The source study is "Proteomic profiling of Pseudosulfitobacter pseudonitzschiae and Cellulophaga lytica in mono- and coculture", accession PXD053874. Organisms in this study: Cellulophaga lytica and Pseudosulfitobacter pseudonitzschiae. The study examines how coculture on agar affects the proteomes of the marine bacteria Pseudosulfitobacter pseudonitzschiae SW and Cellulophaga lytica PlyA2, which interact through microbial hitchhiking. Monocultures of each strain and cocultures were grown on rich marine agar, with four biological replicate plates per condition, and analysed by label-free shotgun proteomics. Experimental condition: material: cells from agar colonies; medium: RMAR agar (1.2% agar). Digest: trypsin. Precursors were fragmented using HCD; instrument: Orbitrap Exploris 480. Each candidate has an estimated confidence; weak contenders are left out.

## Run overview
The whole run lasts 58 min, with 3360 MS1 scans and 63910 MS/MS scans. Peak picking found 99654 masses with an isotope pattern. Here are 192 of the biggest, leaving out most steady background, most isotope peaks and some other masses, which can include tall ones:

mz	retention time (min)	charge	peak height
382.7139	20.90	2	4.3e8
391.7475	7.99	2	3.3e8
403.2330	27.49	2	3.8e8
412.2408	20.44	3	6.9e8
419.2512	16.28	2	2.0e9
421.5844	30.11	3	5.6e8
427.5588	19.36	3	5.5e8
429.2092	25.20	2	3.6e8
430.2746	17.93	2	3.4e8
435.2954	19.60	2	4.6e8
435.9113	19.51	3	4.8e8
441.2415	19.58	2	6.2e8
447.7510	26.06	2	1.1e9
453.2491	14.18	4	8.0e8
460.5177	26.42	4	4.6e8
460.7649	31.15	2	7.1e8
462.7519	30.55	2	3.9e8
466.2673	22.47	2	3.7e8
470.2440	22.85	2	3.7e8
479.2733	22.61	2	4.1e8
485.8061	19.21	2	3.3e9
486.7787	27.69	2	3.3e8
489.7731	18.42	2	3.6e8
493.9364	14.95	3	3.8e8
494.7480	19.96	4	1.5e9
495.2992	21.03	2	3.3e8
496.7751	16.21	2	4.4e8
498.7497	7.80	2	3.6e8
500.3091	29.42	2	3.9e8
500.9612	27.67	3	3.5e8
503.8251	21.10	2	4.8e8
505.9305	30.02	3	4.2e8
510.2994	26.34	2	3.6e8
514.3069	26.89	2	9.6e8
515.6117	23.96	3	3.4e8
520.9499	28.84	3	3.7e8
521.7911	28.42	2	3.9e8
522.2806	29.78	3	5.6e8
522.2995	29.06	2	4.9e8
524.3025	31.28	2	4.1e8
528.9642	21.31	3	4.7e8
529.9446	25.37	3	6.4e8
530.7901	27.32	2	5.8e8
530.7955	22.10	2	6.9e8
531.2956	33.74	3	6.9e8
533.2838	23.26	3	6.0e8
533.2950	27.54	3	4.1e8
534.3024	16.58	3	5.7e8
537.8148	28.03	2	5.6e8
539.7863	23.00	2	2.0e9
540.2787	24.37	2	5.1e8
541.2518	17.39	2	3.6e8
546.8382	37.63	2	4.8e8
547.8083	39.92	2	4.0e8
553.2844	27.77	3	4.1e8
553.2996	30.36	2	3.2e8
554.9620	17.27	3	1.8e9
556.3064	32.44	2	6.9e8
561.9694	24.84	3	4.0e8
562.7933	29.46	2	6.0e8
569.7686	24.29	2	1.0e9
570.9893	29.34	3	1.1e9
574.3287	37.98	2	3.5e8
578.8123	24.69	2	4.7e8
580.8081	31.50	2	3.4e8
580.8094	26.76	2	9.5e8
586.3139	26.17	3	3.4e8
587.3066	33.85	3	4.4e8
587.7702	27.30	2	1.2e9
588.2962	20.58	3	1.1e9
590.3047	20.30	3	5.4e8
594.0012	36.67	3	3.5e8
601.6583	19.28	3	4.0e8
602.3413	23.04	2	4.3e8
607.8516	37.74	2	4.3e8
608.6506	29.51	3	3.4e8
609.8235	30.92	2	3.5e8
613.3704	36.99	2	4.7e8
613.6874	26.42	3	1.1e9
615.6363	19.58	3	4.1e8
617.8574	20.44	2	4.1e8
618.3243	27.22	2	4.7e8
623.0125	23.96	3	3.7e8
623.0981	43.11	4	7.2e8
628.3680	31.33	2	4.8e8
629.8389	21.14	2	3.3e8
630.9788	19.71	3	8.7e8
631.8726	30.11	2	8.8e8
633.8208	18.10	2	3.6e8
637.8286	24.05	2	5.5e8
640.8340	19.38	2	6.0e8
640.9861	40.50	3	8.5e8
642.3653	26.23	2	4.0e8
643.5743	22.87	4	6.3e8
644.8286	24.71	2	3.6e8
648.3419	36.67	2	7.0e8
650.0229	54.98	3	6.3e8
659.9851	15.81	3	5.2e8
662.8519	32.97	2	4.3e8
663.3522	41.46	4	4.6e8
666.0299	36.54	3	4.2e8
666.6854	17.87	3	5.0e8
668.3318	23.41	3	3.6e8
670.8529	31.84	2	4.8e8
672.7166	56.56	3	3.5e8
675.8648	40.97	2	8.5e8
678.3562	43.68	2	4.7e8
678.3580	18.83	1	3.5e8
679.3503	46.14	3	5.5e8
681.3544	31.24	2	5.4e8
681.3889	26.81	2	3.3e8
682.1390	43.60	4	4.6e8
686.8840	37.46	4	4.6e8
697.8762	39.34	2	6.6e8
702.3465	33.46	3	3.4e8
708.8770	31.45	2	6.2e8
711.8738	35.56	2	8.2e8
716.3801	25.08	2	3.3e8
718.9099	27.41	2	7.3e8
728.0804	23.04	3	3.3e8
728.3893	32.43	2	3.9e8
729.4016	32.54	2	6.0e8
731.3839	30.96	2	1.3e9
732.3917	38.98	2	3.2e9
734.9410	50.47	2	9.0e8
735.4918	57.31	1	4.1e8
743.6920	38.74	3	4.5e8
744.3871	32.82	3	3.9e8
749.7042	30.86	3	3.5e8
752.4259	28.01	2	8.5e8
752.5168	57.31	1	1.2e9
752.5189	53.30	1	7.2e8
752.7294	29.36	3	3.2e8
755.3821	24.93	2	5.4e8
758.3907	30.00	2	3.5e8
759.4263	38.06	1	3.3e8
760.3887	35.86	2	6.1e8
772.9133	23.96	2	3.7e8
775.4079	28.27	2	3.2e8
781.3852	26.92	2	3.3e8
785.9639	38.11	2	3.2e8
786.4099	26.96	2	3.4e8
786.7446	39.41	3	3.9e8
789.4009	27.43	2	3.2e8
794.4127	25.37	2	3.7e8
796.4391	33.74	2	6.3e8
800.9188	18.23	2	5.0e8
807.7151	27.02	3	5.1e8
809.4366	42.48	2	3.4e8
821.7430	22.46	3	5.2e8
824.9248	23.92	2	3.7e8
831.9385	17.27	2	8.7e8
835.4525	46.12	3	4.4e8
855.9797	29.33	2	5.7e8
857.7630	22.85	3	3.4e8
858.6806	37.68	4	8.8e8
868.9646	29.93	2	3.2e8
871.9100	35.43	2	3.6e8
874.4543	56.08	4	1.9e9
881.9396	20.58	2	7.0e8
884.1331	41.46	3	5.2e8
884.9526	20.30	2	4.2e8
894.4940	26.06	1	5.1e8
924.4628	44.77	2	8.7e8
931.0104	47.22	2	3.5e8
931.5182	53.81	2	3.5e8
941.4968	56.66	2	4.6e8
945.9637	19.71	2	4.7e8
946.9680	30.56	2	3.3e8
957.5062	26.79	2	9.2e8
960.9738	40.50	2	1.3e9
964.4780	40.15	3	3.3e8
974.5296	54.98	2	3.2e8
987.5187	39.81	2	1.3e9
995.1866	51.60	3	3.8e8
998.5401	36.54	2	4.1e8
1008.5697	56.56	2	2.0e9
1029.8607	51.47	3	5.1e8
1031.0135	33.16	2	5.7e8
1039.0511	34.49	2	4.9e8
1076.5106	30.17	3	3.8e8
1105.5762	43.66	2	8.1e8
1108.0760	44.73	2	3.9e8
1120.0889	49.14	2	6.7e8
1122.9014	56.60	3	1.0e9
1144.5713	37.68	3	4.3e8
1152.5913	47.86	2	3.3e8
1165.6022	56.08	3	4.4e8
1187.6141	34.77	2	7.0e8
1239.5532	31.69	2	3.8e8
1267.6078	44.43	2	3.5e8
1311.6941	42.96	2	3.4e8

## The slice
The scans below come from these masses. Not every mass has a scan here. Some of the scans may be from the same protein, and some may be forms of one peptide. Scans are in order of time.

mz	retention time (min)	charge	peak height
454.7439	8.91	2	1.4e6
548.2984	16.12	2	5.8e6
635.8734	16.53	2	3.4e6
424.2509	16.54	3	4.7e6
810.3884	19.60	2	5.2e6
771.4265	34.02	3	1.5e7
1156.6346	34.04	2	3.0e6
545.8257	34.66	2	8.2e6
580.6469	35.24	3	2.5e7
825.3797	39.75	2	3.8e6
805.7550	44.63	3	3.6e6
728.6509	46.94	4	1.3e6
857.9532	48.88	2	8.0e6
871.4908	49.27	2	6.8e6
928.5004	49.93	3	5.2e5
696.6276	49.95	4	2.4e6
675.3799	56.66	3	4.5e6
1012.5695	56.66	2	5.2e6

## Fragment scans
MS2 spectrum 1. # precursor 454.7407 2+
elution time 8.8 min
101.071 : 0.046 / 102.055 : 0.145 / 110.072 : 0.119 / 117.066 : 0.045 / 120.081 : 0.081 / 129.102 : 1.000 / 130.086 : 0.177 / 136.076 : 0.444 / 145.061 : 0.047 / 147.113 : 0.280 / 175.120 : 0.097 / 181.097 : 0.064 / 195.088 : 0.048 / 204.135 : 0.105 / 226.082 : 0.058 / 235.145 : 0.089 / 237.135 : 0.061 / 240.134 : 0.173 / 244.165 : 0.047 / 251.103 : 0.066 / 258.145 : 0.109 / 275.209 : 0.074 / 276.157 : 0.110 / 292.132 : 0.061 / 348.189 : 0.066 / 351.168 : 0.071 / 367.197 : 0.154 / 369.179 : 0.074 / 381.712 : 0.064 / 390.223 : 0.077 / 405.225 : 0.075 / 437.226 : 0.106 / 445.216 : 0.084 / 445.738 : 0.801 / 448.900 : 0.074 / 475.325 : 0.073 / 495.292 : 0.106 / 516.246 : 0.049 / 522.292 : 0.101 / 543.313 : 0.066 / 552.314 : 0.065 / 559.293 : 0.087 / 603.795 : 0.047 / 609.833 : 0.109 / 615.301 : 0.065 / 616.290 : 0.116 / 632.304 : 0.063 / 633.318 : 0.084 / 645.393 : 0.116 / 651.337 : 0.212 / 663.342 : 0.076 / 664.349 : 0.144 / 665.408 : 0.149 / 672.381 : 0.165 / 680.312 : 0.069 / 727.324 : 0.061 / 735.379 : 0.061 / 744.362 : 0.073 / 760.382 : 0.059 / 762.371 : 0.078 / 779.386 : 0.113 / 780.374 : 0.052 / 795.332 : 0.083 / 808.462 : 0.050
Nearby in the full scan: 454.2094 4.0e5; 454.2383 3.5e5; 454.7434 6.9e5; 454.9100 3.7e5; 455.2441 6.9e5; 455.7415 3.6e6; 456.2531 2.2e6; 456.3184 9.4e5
Ranked matches:
1) EKEFVEK [0.95]
Peaks accounted for: [(147.11, "y1+"), (276.16, "y2+"), (522.29, "y4+"), (651.34, "y5+"), (390.22, "y6++"), (258.15, "b2+"), (633.32, "b5+"), (762.37, "b6+"), (129.10, "y1-H2O+"), (130.09, "y1-NH3+"), (381.71, "y6-NH3++"), (240.13, "b2-H2O+"), (369.18, "b3-H2O+"), (516.25, "b4-H2O+"), (616.29, "b5-NH3+"), (744.36, "b6-H2O+"), (102.06, "a1+"), (445.74, "p-H2O++"), (120.08, "immonium F")]

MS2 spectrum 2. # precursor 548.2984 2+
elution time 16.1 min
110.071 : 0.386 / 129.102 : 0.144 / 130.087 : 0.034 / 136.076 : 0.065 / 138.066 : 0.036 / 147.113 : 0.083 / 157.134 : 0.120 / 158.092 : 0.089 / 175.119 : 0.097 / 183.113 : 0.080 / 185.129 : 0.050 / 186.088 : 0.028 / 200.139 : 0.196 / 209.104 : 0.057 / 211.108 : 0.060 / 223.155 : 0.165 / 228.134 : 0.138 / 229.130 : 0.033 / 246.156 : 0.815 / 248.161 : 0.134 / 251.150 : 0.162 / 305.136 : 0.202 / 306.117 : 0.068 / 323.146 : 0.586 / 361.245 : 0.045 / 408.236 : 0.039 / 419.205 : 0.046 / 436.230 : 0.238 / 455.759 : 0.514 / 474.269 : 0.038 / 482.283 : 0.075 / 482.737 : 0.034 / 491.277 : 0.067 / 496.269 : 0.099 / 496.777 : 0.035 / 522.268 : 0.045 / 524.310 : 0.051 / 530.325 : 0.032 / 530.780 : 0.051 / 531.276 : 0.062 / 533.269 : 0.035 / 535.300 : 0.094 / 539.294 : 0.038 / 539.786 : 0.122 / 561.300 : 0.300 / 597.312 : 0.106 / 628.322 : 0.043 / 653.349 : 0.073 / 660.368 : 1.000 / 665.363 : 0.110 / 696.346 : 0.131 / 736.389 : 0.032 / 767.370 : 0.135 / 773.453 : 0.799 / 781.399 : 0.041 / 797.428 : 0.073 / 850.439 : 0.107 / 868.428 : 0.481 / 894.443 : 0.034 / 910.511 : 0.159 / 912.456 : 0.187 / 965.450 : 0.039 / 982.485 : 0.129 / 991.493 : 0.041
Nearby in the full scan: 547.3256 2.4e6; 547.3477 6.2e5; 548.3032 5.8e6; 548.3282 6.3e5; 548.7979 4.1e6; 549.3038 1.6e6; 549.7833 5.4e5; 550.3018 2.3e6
Ranked matches:
1) NAHIVSLDAR [0.99]
Peaks accounted for: [(175.12, "y1+"), (246.16, "y2+"), (474.27, "y4+"), (561.30, "y5+"), (660.37, "y6+"), (773.45, "y7+"), (910.51, "y8+"), (455.76, "y8++"), (491.28, "y9++"), (186.09, "b2+"), (323.15, "b3+"), (436.23, "b4+"), (535.30, "b5+"), (850.44, "b8+"), (229.13, "y2-NH3+"), (305.14, "b3-H2O+"), (306.12, "b3-NH3+"), (419.21, "b4-NH3+"), (158.09, "a2+"), (408.24, "a4+"), (539.29, "p-H2O++"), (539.79, "p-NH3++"), (209.10, "int. AH"), (223.16, "int. HI-CO"), (251.15, "int. HI"), (110.07, "immonium H")]

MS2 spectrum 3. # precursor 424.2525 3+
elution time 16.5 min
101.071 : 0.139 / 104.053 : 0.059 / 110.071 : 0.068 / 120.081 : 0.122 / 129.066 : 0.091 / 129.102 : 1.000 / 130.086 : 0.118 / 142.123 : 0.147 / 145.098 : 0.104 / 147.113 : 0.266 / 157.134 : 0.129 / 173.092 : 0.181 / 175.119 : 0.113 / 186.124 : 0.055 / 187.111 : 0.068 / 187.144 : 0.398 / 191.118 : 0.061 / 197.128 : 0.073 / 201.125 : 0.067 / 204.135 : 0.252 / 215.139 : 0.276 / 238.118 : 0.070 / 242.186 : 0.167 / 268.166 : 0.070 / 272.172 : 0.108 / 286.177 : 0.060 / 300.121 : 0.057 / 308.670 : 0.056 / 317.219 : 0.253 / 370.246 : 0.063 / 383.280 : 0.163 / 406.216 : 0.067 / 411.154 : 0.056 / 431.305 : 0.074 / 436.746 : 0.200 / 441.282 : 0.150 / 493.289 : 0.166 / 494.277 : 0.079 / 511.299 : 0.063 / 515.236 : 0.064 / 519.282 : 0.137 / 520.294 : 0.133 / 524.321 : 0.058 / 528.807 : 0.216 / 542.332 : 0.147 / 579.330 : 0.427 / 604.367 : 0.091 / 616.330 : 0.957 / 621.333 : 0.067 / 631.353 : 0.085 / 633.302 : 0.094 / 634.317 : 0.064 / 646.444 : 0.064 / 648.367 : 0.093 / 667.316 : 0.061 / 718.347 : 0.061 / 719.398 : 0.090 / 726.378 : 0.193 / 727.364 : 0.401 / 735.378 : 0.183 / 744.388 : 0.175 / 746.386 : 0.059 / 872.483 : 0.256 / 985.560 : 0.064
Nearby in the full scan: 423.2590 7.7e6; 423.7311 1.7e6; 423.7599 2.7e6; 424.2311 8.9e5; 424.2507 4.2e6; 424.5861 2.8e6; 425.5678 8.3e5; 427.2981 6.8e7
Ranked matches:
1) ITALKQPSDLGK [0.99]
Peaks accounted for: [(147.11, "y1+"), (204.14, "y2+"), (317.22, "y3+"), (519.28, "y5+"), (616.33, "y6+"), (308.67, "y6++"), (744.39, "y7+"), (872.48, "y8+"), (436.75, "y8++"), (985.56, "y9+"), (493.29, "y9++"), (528.81, "y10++"), (579.33, "y11++"), (215.14, "b2+"), (286.18, "b3+"), (129.10, "y1-H2O+"), (130.09, "y1-NH3+"), (186.12, "y2-H2O+"), (726.38, "y7-H2O+"), (727.36, "y7-NH3+"), (520.29, "y10-NH3++"), (197.13, "b2-H2O+"), (268.17, "b3-H2O+"), (187.14, "a2+"), (145.10, "int. TA-CO"), (173.09, "int. TA"), (242.19, "int. LK"), (300.12, "int. PSD"), (370.25, "int. LKQ"), (441.28, "int. ALKQ"), (101.07, "immonium Q")]

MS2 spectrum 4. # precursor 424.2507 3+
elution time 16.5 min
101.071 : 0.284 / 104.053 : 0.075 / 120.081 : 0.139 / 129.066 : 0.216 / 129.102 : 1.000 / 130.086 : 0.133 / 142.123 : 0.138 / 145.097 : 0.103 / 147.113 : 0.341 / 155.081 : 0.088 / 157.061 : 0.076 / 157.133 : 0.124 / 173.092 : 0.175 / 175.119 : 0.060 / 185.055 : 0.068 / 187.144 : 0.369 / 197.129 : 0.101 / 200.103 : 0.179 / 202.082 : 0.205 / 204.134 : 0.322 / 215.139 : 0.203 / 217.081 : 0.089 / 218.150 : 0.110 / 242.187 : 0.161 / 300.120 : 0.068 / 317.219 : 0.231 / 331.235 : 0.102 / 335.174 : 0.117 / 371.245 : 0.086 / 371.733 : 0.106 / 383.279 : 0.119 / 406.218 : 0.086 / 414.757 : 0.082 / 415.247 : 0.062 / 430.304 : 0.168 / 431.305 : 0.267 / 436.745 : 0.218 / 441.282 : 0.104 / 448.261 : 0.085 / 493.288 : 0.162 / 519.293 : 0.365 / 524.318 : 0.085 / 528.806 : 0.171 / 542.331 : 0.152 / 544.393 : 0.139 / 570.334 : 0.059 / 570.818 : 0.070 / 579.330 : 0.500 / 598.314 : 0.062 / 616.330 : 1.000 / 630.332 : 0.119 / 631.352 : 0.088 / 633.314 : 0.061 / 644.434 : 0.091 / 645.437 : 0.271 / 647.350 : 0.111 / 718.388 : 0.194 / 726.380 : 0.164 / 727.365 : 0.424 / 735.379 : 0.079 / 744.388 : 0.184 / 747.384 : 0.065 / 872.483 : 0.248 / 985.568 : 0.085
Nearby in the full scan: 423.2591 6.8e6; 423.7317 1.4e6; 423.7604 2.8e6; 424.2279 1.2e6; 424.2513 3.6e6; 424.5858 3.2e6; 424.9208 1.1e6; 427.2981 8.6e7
The same precursor as scan 3 and at about the same time. Recurring here: that scan's y6+, y7+, y8+, y8++, y9+, y9++, y10++ and y11++.
Ranked matches:
1) ITALKQPSDLGK [0.99]
Peaks accounted for: [(147.11, "y1+"), (204.13, "y2+"), (317.22, "y3+"), (616.33, "y6+"), (744.39, "y7+"), (872.48, "y8+"), (436.75, "y8++"), (985.57, "y9+"), (493.29, "y9++"), (528.81, "y10++"), (579.33, "y11++"), (215.14, "b2+"), (129.10, "y1-H2O+"), (130.09, "y1-NH3+"), (598.31, "y6-H2O+"), (726.38, "y7-H2O+"), (727.37, "y7-NH3+"), (570.82, "y11-NH3++"), (197.13, "b2-H2O+"), (187.14, "a2+"), (145.10, "int. TA-CO"), (155.08, "int. TA-H2O"), (173.09, "int. TA"), (242.19, "int. LK"), (300.12, "int. PSD"), (441.28, "int. ALKQ"), (101.07, "immonium Q")]

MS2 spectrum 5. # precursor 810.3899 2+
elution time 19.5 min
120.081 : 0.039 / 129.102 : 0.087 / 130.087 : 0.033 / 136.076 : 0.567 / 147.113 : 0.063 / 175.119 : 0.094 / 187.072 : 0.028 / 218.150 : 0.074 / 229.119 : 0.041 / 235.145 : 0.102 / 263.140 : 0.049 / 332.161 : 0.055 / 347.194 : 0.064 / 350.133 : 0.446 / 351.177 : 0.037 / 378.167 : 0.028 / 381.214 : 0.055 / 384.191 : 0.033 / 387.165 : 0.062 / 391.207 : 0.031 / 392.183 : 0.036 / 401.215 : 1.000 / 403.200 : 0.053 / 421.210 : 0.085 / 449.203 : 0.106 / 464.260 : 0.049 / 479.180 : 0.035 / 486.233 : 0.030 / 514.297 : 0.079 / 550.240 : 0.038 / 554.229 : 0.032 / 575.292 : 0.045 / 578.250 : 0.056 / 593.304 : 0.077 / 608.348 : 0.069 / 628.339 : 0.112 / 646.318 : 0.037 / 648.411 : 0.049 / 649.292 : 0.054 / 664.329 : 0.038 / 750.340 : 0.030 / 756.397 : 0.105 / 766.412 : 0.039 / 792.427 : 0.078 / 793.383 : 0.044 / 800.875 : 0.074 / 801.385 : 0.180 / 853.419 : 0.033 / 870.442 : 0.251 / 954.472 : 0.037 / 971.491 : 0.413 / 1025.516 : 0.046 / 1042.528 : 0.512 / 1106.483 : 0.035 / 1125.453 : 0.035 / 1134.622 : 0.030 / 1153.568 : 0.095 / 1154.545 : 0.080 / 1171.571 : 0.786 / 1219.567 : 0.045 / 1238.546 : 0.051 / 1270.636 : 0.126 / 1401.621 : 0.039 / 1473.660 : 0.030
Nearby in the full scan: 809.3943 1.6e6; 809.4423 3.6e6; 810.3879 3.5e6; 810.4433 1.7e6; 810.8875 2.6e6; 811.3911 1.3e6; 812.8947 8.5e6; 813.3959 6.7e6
Ranked matches:
1) ADYVEATNQNIPER [0.99]
Peaks accounted for: [(175.12, "y1+"), (401.22, "y3+"), (514.30, "y4+"), (628.34, "y5+"), (756.40, "y6+"), (870.44, "y7+"), (971.49, "y8+"), (1042.53, "y9+"), (1171.57, "y10+"), (1270.64, "y11+"), (187.07, "b2+"), (350.13, "b3+"), (449.20, "b4+"), (578.25, "b5+"), (649.29, "b6+"), (750.34, "b7+"), (1106.48, "b10+"), (1219.57, "b11+"), (384.19, "y3-NH3+"), (853.42, "y7-NH3+"), (954.47, "y8-NH3+"), (1025.52, "y9-NH3+"), (1153.57, "y10-H2O+"), (1154.55, "y10-NH3+"), (421.21, "a4+"), (801.39, "p-H2O++"), (229.12, "int. VE"), (235.15, "int. YV-CO"), (263.14, "int. YV"), (378.17, "int. DYV"), (392.18, "int. YVE"), (136.08, "immonium Y")]

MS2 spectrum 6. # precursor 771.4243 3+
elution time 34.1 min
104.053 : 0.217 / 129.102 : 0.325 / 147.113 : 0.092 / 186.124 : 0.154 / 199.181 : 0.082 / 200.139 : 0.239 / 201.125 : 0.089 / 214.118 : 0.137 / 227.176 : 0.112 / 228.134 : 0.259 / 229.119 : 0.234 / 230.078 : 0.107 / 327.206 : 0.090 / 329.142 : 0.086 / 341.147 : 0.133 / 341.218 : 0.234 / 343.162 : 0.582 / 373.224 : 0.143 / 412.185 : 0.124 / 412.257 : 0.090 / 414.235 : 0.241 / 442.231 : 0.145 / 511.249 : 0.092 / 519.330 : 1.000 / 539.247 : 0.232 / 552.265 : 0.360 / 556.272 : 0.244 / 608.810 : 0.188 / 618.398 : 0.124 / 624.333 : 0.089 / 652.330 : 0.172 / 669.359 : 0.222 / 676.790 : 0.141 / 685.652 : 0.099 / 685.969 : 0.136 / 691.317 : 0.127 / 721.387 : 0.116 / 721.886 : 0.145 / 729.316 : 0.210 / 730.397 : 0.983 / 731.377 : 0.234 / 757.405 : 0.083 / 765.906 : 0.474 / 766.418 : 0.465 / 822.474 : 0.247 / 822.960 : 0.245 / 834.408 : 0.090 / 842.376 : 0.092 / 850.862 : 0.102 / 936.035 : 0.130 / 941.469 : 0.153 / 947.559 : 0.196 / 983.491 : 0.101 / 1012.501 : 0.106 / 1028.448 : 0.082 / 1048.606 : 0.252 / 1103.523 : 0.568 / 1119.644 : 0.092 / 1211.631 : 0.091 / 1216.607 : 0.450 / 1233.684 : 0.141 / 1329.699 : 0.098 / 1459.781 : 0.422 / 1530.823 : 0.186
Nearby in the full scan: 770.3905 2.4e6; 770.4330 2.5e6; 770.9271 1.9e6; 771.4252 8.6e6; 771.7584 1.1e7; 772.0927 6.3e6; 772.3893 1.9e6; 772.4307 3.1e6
Ranked matches:
1) IDNVNIIAPENATSELVPFKK [0.99]
Peaks accounted for: [(147.11, "y1+"), (519.33, "y4+"), (618.40, "y5+"), (947.56, "y8+"), (1048.61, "y9+"), (1119.64, "y10+"), (1233.68, "y11+"), (1459.78, "y13+"), (730.40, "y13++"), (1530.82, "y14+"), (765.91, "y14++"), (229.12, "b2+"), (343.16, "b3+"), (442.23, "b4+"), (556.27, "b5+"), (669.36, "b6+"), (129.10, "y1-H2O+"), (721.39, "y13-H2O++"), (721.89, "y13-NH3++"), (757.41, "y14-NH3++"), (539.25, "b5-NH3+"), (652.33, "b6-NH3+"), (201.13, "a2+"), (414.24, "a4+"), (186.12, "int. NV-CO"), (199.18, "int. II-CO"), (200.14, "int. NI-CO"), (214.12, "int. NV"), (227.18, "int. II"), (228.13, "int. NI"), (230.08, "int. DN"), (327.21, "int. VNI"), (341.15, "int. PEN"), (341.22, "int. NII"), (373.22, "int. PFK"), (412.19, "int. APEN"), (412.26, "int. NIIA")]

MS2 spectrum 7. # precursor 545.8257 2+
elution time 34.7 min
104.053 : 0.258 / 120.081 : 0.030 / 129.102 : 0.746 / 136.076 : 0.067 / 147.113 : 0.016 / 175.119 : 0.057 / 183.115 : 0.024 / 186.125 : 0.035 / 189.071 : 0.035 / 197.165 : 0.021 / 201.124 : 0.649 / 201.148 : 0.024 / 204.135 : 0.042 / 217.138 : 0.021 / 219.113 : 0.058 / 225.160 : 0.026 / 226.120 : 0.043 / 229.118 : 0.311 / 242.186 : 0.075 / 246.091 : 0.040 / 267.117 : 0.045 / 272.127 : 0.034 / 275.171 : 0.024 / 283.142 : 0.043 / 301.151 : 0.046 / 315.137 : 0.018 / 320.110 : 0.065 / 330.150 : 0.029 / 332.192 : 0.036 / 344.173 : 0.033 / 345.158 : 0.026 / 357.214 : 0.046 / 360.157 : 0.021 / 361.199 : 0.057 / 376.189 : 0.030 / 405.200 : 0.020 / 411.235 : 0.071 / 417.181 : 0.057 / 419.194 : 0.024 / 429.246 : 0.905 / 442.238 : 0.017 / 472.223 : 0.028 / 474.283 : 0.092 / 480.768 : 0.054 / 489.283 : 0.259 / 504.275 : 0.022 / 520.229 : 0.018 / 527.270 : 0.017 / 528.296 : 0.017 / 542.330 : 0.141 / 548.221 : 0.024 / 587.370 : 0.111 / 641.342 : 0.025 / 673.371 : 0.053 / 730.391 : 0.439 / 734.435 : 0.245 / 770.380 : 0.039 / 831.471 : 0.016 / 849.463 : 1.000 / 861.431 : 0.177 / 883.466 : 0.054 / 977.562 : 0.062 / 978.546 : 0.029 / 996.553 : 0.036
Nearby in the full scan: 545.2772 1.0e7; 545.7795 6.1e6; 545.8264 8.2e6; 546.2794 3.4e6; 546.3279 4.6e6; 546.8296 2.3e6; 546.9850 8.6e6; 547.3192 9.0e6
Ranked matches:
1) LKDFLIWR [0.99]
Peaks accounted for: [(175.12, "y1+"), (361.20, "y2+"), (474.28, "y3+"), (587.37, "y4+"), (734.44, "y5+"), (849.46, "y6+"), (977.56, "y7+"), (489.28, "y7++"), (242.19, "b2+"), (357.21, "b3+"), (344.17, "y2-NH3+"), (480.77, "y7-NH3++"), (225.16, "b2-NH3+"), (376.19, "int. DFL"), (120.08, "immonium F")]
Probably mixed in: DLMGMIPGAGK (2+, m/z 545.28): y1+ 147.11, y2+ 204.14, b2+ 229.12, y3+ 275.17, y4+ 332.19, b3+ 360.16, b4+ 417.18, y5+ 429.25, y6+ 542.33, b5+ 548.22, y7+ 673.37, y8+ 730.39, y9+ 861.43

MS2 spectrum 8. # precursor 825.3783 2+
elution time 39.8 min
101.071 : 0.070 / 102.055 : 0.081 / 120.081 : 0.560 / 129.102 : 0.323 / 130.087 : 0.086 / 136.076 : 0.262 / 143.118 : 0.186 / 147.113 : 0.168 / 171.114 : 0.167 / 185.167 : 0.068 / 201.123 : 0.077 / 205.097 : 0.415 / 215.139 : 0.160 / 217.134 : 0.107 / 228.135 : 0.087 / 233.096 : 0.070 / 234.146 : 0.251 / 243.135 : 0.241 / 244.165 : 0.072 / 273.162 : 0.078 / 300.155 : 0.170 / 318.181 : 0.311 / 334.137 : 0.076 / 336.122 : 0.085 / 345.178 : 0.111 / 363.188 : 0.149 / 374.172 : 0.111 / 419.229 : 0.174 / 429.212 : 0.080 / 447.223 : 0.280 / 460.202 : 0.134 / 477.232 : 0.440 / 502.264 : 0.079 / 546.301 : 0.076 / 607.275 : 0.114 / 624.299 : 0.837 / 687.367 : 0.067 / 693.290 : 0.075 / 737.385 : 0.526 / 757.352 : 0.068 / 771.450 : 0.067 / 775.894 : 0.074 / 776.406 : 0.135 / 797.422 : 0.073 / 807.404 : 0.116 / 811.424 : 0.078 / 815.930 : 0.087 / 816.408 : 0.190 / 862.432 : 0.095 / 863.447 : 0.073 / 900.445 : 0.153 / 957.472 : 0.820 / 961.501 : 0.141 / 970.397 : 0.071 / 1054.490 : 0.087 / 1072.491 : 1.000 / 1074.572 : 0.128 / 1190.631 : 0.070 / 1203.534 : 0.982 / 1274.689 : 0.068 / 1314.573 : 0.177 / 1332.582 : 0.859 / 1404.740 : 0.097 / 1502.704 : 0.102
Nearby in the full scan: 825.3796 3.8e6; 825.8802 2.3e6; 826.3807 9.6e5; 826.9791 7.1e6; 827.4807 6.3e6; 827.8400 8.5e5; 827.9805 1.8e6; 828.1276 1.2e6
Ranked matches:
1) FGIEMDGYIFNESK [0.99]
Peaks accounted for: [(147.11, "y1+"), (234.15, "y2+"), (363.19, "y3+"), (477.23, "y4+"), (624.30, "y5+"), (737.39, "y6+"), (900.45, "y7+"), (957.47, "y8+"), (1072.49, "y9+"), (1203.53, "y10+"), (1332.58, "y11+"), (1502.70, "y13+"), (205.10, "b2+"), (318.18, "b3+"), (447.22, "b4+"), (693.29, "b6+"), (129.10, "y1-H2O+"), (130.09, "y1-NH3+"), (345.18, "y3-H2O+"), (460.20, "y4-NH3+"), (607.28, "y5-NH3+"), (1054.49, "y9-H2O+"), (1314.57, "y11-H2O+"), (429.21, "b4-H2O+"), (419.23, "a4+"), (143.12, "int. GI-CO"), (171.11, "int. GI"), (215.14, "int. IE-CO"), (243.14, "int. IE"), (300.16, "int. GIE"), (336.12, "int. DGY"), (374.17, "int. IEM"), (102.06, "immonium E"), (120.08, "immonium F"), (136.08, "immonium Y")]

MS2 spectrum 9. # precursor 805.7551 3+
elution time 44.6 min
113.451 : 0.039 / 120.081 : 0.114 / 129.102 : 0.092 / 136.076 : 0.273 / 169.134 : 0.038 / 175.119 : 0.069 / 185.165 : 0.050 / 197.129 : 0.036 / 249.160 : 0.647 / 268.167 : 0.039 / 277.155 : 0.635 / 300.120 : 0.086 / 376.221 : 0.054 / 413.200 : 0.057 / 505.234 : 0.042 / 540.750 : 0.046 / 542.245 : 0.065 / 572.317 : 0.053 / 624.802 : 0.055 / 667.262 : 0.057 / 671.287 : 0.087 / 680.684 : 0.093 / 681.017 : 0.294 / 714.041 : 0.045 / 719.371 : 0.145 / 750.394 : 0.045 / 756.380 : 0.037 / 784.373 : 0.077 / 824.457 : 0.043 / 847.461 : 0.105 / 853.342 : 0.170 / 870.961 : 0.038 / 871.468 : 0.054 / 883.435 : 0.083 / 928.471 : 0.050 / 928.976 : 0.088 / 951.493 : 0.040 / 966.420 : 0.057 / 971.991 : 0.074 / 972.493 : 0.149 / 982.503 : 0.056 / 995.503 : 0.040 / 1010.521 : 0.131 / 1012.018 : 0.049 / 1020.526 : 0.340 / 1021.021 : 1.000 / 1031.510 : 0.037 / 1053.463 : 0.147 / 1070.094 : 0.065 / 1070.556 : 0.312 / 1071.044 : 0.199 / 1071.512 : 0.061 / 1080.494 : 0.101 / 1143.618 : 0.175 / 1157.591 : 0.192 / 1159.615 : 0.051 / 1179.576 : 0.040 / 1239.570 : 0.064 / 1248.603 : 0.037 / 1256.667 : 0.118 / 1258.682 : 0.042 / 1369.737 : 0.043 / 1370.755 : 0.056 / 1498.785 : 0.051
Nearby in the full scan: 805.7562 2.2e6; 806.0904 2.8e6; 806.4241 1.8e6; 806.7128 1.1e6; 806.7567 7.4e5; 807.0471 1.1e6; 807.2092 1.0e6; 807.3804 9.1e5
Ranked matches:
1) YIVPSDLEELVFYKSNLTER [0.99]
Peaks accounted for: [(175.12, "y1+"), (719.37, "y6+"), (847.46, "y7+"), (1010.52, "y8+"), (1157.59, "y9+"), (1256.67, "y10+"), (1369.74, "y11+"), (1498.79, "y12+"), (870.96, "y14++"), (928.47, "y15++"), (971.99, "y16++"), (1020.53, "y17++"), (680.68, "y17+++"), (277.16, "b2+"), (376.22, "b3+"), (1258.68, "b11+"), (1012.02, "y17-NH3++"), (249.16, "a2+"), (169.13, "int. VP-CO"), (197.13, "int. VP"), (300.12, "int. PSD"), (413.20, "int. PSDL"), (542.25, "int. PSDLE"), (671.29, "int. PSDLEE"), (120.08, "immonium F"), (136.08, "immonium Y"), (871.47, "y14++ isotope"), (928.98, "y15++ isotope"), (972.49, "y16++ isotope")]
Probably mixed in: VSLDHNEVDAVSVSLWDDFDR (3+, m/z 806.71): y6+ 853.34, y8+ 1053.46, b10+ 1080.49, y10+ 1239.57

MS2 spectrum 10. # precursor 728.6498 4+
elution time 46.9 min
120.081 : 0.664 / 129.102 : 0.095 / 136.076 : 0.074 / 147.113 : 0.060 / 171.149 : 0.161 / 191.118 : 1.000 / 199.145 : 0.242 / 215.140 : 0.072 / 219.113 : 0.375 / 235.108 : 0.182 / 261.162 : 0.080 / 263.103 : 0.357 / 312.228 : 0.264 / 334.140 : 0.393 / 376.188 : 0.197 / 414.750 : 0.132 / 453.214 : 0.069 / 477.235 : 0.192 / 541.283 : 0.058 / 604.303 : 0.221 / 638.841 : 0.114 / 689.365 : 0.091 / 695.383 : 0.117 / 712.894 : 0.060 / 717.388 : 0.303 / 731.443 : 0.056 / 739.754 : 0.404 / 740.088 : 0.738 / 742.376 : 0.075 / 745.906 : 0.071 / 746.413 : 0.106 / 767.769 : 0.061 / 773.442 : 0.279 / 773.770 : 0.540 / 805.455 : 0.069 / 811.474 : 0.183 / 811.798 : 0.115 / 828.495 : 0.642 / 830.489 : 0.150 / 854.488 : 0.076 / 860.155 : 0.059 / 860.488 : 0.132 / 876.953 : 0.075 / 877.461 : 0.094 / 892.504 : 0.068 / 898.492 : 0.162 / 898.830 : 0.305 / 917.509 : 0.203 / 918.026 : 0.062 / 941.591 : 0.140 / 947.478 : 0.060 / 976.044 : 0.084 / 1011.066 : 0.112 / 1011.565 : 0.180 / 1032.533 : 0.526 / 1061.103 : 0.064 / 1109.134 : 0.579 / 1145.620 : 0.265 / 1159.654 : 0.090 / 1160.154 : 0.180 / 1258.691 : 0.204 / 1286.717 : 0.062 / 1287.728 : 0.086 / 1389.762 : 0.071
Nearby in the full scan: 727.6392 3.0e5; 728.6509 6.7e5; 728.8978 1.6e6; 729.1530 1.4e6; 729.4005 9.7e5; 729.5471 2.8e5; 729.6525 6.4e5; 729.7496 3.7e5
Ranked matches:
1) AFDFLTPVADKVIAHCELLPSQALGKK [0.90]
Peaks accounted for: [(147.11, "y1+"), (731.44, "y7+"), (828.50, "y8+"), (414.75, "y8++"), (941.59, "y9+"), (1286.72, "y12+"), (918.03, "y17++"), (1011.07, "y19++"), (1109.13, "y21++"), (739.75, "y21+++"), (1159.65, "y22++"), (773.44, "y22+++"), (860.16, "y24+++"), (898.49, "y25+++"), (219.11, "b2+"), (334.14, "b3+"), (129.10, "y1-H2O+"), (811.47, "y8-NH3+"), (191.12, "a2+"), (215.14, "int. LT"), (235.11, "int. FD-CO"), (261.16, "int. FL"), (263.10, "int. FD"), (376.19, "int. DFL"), (477.24, "int. DFLT"), (120.08, "immonium F"), (740.09, "y21+++ isotope"), (773.77, "y22+++ isotope"), (860.49, "y24+++ isotope"), (898.83, "y25+++ isotope"), (1011.57, "y19++ isotope"), (1160.15, "y22++ isotope"), (1287.73, "y12+ isotope")]

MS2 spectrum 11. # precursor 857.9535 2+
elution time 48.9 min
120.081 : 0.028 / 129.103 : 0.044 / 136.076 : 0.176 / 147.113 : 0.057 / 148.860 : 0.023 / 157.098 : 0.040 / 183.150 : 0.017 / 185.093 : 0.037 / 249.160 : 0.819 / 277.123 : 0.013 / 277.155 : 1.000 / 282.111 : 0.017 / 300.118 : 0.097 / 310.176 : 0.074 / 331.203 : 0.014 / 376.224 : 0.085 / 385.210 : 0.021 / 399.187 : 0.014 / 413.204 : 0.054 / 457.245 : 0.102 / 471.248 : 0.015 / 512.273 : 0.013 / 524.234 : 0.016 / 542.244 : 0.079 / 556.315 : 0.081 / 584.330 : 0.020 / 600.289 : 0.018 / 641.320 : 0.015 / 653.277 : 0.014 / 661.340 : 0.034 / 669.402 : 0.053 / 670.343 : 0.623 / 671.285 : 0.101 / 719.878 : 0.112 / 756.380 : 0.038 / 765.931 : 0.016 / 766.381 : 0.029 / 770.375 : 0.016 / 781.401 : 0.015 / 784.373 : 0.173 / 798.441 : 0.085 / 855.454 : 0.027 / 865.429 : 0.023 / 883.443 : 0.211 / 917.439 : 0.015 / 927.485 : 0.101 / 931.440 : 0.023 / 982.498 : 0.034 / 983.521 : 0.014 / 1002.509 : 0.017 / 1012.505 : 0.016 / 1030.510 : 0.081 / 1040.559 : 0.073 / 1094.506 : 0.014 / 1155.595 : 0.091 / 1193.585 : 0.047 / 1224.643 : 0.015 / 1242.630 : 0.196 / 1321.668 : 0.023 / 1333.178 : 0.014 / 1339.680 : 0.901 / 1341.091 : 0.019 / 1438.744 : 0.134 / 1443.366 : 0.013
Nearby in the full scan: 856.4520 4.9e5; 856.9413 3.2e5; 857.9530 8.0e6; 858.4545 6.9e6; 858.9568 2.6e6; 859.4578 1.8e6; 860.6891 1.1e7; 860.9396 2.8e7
Compared with scan 9, the neutral mass is about 700.35 Da lighter. The peaks in common include that scan's b2+ and b3+. Shifted by that mass: that scan's y7+ to 147.11 (y1+ here), y8+ to 310.18 (y2+ here), y9+ to 457.25 (y3+ here), y10+ to 556.32 (y4+ here), y11+ to 669.40 (y5+ here).
Ranked matches:
1) YIVPSDLEELVFYK [0.99]
Peaks accounted for: [(147.11, "y1+"), (310.18, "y2+"), (457.25, "y3+"), (556.32, "y4+"), (669.40, "y5+"), (798.44, "y6+"), (927.49, "y7+"), (1040.56, "y8+"), (1155.60, "y9+"), (1242.63, "y10+"), (1339.68, "y11+"), (670.34, "y11++"), (1438.74, "y12+"), (719.88, "y12++"), (277.16, "b2+"), (376.22, "b3+"), (129.10, "y1-H2O+"), (512.27, "y8-NH3++"), (1321.67, "y11-H2O+"), (661.34, "y11-H2O++"), (249.16, "a2+"), (157.10, "int. PS-CO"), (185.09, "int. PS"), (282.11, "int. PSD-H2O"), (300.12, "int. PSD"), (399.19, "int. VPSD"), (413.20, "int. PSDL"), (471.25, "int. EELV"), (542.24, "int. PSDLE"), (671.29, "int. PSDLEE"), (120.08, "immonium F"), (136.08, "immonium Y")]

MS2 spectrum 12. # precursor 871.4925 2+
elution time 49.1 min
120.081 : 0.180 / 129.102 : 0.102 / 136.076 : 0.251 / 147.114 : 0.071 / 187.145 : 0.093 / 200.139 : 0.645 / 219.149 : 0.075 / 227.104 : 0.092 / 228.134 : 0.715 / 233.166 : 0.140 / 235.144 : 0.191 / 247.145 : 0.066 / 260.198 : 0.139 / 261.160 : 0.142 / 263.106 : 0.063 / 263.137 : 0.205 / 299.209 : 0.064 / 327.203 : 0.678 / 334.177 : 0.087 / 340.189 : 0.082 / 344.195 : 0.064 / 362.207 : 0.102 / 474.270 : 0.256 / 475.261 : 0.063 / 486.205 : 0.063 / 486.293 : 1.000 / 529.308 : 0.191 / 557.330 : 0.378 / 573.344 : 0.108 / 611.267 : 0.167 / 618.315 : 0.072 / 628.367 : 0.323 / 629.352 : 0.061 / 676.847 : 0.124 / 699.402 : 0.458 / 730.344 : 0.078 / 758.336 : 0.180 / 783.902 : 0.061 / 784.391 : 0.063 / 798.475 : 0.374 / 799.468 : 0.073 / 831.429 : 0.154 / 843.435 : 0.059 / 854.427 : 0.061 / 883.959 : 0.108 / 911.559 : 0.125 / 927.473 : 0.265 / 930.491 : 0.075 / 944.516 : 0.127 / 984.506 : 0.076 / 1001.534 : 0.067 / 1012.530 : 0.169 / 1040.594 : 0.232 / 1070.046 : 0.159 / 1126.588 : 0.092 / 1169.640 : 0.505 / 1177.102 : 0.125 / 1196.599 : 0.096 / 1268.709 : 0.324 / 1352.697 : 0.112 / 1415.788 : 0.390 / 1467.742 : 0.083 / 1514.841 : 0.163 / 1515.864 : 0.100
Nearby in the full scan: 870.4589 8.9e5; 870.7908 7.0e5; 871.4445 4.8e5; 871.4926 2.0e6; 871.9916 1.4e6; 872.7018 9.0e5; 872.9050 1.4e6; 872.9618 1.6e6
Ranked matches:
1) NIVFVEELVAAAPEIK [0.99]
Peaks accounted for: [(147.11, "y1+"), (260.20, "y2+"), (486.29, "y4+"), (557.33, "y5+"), (628.37, "y6+"), (699.40, "y7+"), (798.48, "y8+"), (911.56, "y9+"), (1040.59, "y10+"), (1169.64, "y11+"), (1268.71, "y12+"), (1415.79, "y13+"), (1514.84, "y14+"), (228.13, "b2+"), (327.20, "b3+"), (474.27, "b4+"), (573.34, "b5+"), (831.43, "b7+"), (944.52, "b8+"), (129.10, "y1-H2O+"), (927.47, "b8-NH3+"), (200.14, "a2+"), (299.21, "a3+"), (219.15, "int. VF-CO"), (227.10, "int. PE"), (247.15, "int. VF"), (340.19, "int. PEI"), (120.08, "immonium F")]

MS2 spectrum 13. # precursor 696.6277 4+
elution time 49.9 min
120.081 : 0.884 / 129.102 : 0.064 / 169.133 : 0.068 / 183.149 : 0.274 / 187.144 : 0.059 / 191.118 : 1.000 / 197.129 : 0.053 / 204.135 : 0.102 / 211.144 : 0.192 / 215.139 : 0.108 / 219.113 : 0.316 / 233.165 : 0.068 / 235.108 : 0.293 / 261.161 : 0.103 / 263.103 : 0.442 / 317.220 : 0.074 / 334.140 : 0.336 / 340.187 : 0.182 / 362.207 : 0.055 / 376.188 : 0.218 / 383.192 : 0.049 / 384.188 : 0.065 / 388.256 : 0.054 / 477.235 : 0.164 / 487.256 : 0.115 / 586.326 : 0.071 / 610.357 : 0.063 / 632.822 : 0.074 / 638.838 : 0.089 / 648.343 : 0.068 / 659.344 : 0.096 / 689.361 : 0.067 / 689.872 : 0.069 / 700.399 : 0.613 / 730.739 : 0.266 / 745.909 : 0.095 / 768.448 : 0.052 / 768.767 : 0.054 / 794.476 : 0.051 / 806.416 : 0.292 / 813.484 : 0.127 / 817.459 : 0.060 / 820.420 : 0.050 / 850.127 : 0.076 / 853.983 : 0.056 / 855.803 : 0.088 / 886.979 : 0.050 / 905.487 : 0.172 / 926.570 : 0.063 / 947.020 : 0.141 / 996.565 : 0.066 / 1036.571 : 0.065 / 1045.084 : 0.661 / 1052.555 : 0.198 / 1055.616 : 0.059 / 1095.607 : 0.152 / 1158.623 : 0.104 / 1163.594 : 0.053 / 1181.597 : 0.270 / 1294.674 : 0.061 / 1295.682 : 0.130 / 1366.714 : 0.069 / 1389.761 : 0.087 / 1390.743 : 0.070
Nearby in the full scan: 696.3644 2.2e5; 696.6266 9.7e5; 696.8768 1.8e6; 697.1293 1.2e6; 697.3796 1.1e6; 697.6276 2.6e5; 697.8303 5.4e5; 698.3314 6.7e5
Relative to scan 10, this peptide measures about 128.09 Da lighter. Recurring here: scan 10's b2+ and b3+. Shifted by that mass, divided by the ion's charge: that scan's y8+ to 700.40 (y7+ here), y9+ to 813.48 (y8+ here), y12+ to 1158.62 (y11+ here), y17++ to 853.98 (y16++ here), y19++ to 947.02 (y18++ here).
Ranked matches:
1) AFDFLTPVADKVIAHCELLPSQALGK [0.90]
Peaks accounted for: [(204.14, "y2+"), (317.22, "y3+"), (388.26, "y4+"), (700.40, "y7+"), (813.48, "y8+"), (926.57, "y9+"), (1055.62, "y10+"), (1158.62, "y11+"), (1295.68, "y12+"), (648.34, "y12++"), (1366.71, "y13+"), (853.98, "y16++"), (947.02, "y18++"), (996.57, "y19++"), (1045.08, "y20++"), (1095.61, "y21++"), (730.74, "y21+++"), (817.46, "y23+++"), (855.80, "y24+++"), (219.11, "b2+"), (334.14, "b3+"), (129.10, "y1-H2O+"), (586.33, "y6-NH3+"), (1036.57, "y20-NH3++"), (191.12, "a2+"), (169.13, "int. PV-CO"), (183.15, "int. LP-CO"), (187.14, "int. LT-CO"), (197.13, "int. PV"), (211.14, "int. LP"), (215.14, "int. LT"), (233.17, "int. FL-CO"), (235.11, "int. FD-CO"), (261.16, "int. FL"), (263.10, "int. FD"), (362.21, "int. FLT"), (376.19, "int. DFL"), (383.19, "int. PVAD"), (384.19, "int. PSQA"), (477.24, "int. DFLT"), (610.36, "int. PVADKV"), (120.08, "immonium F")]

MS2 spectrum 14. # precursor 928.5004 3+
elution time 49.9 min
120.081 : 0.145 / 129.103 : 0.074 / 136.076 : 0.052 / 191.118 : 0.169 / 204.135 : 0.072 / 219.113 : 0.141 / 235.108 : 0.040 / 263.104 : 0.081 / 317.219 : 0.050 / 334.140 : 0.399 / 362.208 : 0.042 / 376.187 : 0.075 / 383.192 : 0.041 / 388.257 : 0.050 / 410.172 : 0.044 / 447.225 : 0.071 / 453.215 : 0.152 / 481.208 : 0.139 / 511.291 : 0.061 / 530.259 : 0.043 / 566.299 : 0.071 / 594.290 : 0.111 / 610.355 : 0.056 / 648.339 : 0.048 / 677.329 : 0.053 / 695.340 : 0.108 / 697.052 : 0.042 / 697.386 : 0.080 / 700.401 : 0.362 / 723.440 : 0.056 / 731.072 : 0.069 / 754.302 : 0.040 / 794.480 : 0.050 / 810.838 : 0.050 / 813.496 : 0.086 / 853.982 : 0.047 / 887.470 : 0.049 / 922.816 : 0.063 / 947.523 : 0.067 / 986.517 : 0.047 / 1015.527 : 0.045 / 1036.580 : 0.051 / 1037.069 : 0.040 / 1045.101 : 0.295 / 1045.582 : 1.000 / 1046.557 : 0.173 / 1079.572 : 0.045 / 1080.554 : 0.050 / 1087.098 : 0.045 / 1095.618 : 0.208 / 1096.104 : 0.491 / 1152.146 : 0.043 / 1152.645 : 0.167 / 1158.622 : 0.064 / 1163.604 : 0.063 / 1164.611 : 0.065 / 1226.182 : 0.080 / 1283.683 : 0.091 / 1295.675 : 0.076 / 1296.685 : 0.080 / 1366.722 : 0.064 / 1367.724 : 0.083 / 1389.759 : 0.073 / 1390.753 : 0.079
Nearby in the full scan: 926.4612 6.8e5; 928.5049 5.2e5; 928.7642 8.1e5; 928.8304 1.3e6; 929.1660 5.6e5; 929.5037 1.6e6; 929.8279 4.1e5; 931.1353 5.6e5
Same neutral mass as scan 13, at another charge and at about the same time. The peaks in common include that scan's y4+, y7+, y11+, y12+, y12++, y13+, y16++ and y21++.
Ranked matches:
1) AFDFLTPVADKVIAHCELLPSQALGK [0.90]
Peaks accounted for: [(204.14, "y2+"), (317.22, "y3+"), (388.26, "y4+"), (700.40, "y7+"), (1158.62, "y11+"), (1295.68, "y12+"), (648.34, "y12++"), (1366.72, "y13+"), (853.98, "y16++"), (1095.62, "y21++"), (1152.15, "y22++"), (219.11, "b2+"), (334.14, "b3+"), (481.21, "b4+"), (594.29, "b5+"), (695.34, "b6+"), (129.10, "y1-H2O+"), (1036.58, "y20-NH3++"), (1087.10, "y21-NH3++"), (677.33, "b6-H2O+"), (191.12, "a2+"), (453.22, "a4+"), (566.30, "a5+"), (922.82, "p-NH3+++"), (362.21, "int. FLT"), (376.19, "int. DFL"), (383.19, "int. PVAD"), (410.17, "int. FDF"), (511.29, "int. PVADK"), (610.36, "int. PVADKV"), (120.08, "immonium F"), (1296.69, "y12+ isotope"), (1367.72, "y13+ isotope")]

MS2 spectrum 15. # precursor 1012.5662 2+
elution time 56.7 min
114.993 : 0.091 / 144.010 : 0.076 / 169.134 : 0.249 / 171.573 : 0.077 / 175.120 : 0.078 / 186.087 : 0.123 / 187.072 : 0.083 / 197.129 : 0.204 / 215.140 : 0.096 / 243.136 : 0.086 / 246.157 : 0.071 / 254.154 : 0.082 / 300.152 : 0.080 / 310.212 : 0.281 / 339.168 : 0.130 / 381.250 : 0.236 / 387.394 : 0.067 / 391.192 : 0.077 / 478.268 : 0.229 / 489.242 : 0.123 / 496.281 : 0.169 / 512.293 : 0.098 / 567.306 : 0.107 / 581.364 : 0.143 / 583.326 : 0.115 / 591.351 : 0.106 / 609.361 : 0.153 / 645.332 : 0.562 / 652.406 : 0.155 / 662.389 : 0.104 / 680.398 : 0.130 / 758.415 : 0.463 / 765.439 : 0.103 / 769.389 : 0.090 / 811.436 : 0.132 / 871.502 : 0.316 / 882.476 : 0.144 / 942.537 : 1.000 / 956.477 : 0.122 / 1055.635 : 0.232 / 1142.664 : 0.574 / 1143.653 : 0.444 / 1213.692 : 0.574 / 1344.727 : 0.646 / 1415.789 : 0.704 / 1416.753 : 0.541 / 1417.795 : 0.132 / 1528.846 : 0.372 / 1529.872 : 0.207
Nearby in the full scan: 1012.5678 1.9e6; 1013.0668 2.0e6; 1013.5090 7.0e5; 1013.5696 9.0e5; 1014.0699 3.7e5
Ranked matches:
1) EGLPVLAMASIAIIGVNEAR [0.99]
Peaks accounted for: [(175.12, "y1+"), (246.16, "y2+"), (489.24, "y4+"), (645.33, "y6+"), (758.42, "y7+"), (871.50, "y8+"), (942.54, "y9+"), (1055.64, "y10+"), (1142.66, "y11+"), (1213.69, "y12+"), (1344.73, "y13+"), (1415.79, "y14+"), (1528.85, "y15+"), (187.07, "b2+"), (300.15, "b3+"), (496.28, "b5+"), (609.36, "b6+"), (680.40, "b7+"), (811.44, "b8+"), (882.48, "b9+"), (478.27, "b5-H2O+"), (591.35, "b6-H2O+"), (662.39, "b7-H2O+"), (581.36, "a6+"), (652.41, "a7+"), (169.13, "int. PV-CO"), (197.13, "int. PV"), (310.21, "int. LPV"), (381.25, "int. PVLA"), (512.29, "int. PVLAM"), (583.33, "int. PVLAMA")]

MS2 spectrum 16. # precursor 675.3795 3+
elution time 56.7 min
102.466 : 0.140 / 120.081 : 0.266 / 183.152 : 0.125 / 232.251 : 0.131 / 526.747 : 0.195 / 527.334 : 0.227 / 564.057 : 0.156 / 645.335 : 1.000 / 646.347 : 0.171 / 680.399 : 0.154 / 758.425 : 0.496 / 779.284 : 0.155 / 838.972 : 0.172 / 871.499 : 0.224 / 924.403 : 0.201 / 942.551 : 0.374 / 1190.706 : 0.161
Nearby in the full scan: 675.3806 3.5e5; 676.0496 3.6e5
The same neutral mass as scan 15, at another charge and at about the same time. The peaks in common include that scan's b7+, y6+, y7+, y8+ and y9+.
Ranked matches:
1) EGLPVLAMASIAIIGVNEAR [0.90]
Peaks accounted for: [(645.34, "y6+"), (758.43, "y7+"), (871.50, "y8+"), (942.55, "y9+"), (680.40, "b7+")]

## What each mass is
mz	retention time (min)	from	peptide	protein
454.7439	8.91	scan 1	EKEFVEK	DUF695 domain-containing protein (F0RIF1)
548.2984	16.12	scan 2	NAHIVSLDAR	Arginase/agmatinase/formiminoglutamase (F0RCB5)
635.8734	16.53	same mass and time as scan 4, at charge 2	ITALKQPSDLGK	DUF695 domain-containing protein (F0RIF1)
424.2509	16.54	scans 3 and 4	ITALKQPSDLGK	DUF695 domain-containing protein (F0RIF1)
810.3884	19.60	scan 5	ADYVEATNQNIPER	Arginase/agmatinase/formiminoglutamase (F0RCB5)
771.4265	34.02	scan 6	IDNVNIIAPENATSELVPFKK	DUF695 domain-containing protein (F0RIF1)
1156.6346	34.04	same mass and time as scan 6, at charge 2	IDNVNIIAPENATSELVPFKK	DUF695 domain-containing protein (F0RIF1)
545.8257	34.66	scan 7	LKDFLIWR	DUF695 domain-containing protein (F0RIF1)
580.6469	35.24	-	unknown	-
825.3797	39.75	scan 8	FGIEMDGYIFNESK	DUF695 domain-containing protein (F0RIF1)
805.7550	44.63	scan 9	YIVPSDLEELVFYKSNLTER	Arginase/agmatinase/formiminoglutamase (F0RCB5)
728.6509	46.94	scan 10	AFDFLTPVADKVIAHCELLPSQALGKK	Arginase/agmatinase/formiminoglutamase (F0RCB5)
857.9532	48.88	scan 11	YIVPSDLEELVFYK	Arginase/agmatinase/formiminoglutamase (F0RCB5)
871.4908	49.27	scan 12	NIVFVEELVAAAPEIK	DUF695 domain-containing protein (F0RIF1)
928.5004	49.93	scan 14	AFDFLTPVADKVIAHCELLPSQALGK	Arginase/agmatinase/formiminoglutamase (F0RCB5)
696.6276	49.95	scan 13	AFDFLTPVADKVIAHCELLPSQALGK	Arginase/agmatinase/formiminoglutamase (F0RCB5)
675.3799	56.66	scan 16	EGLPVLAMASIAIIGVNEAR	Arginase/agmatinase/formiminoglutamase (F0RCB5)
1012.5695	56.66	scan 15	EGLPVLAMASIAIIGVNEAR	Arginase/agmatinase/formiminoglutamase (F0RCB5)

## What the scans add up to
- Scans 1, 3, 4, 6, 7, 8 and 12: 6 peptides of DUF695 domain-containing protein (Celly_1455, F0RIF1). These scans cover residues 85-100, 104-129 and 182-217 of its 364 residues.
- Scans 2, 5, 9, 10, 11, 13, 14, 15 and 16: 7 peptides of Arginase/agmatinase/formiminoglutamase (Celly_0760, F0RCB5). These scans cover residues 2-28, 36-55, 225-234, 317-336 and 362-375 of its 385 residues.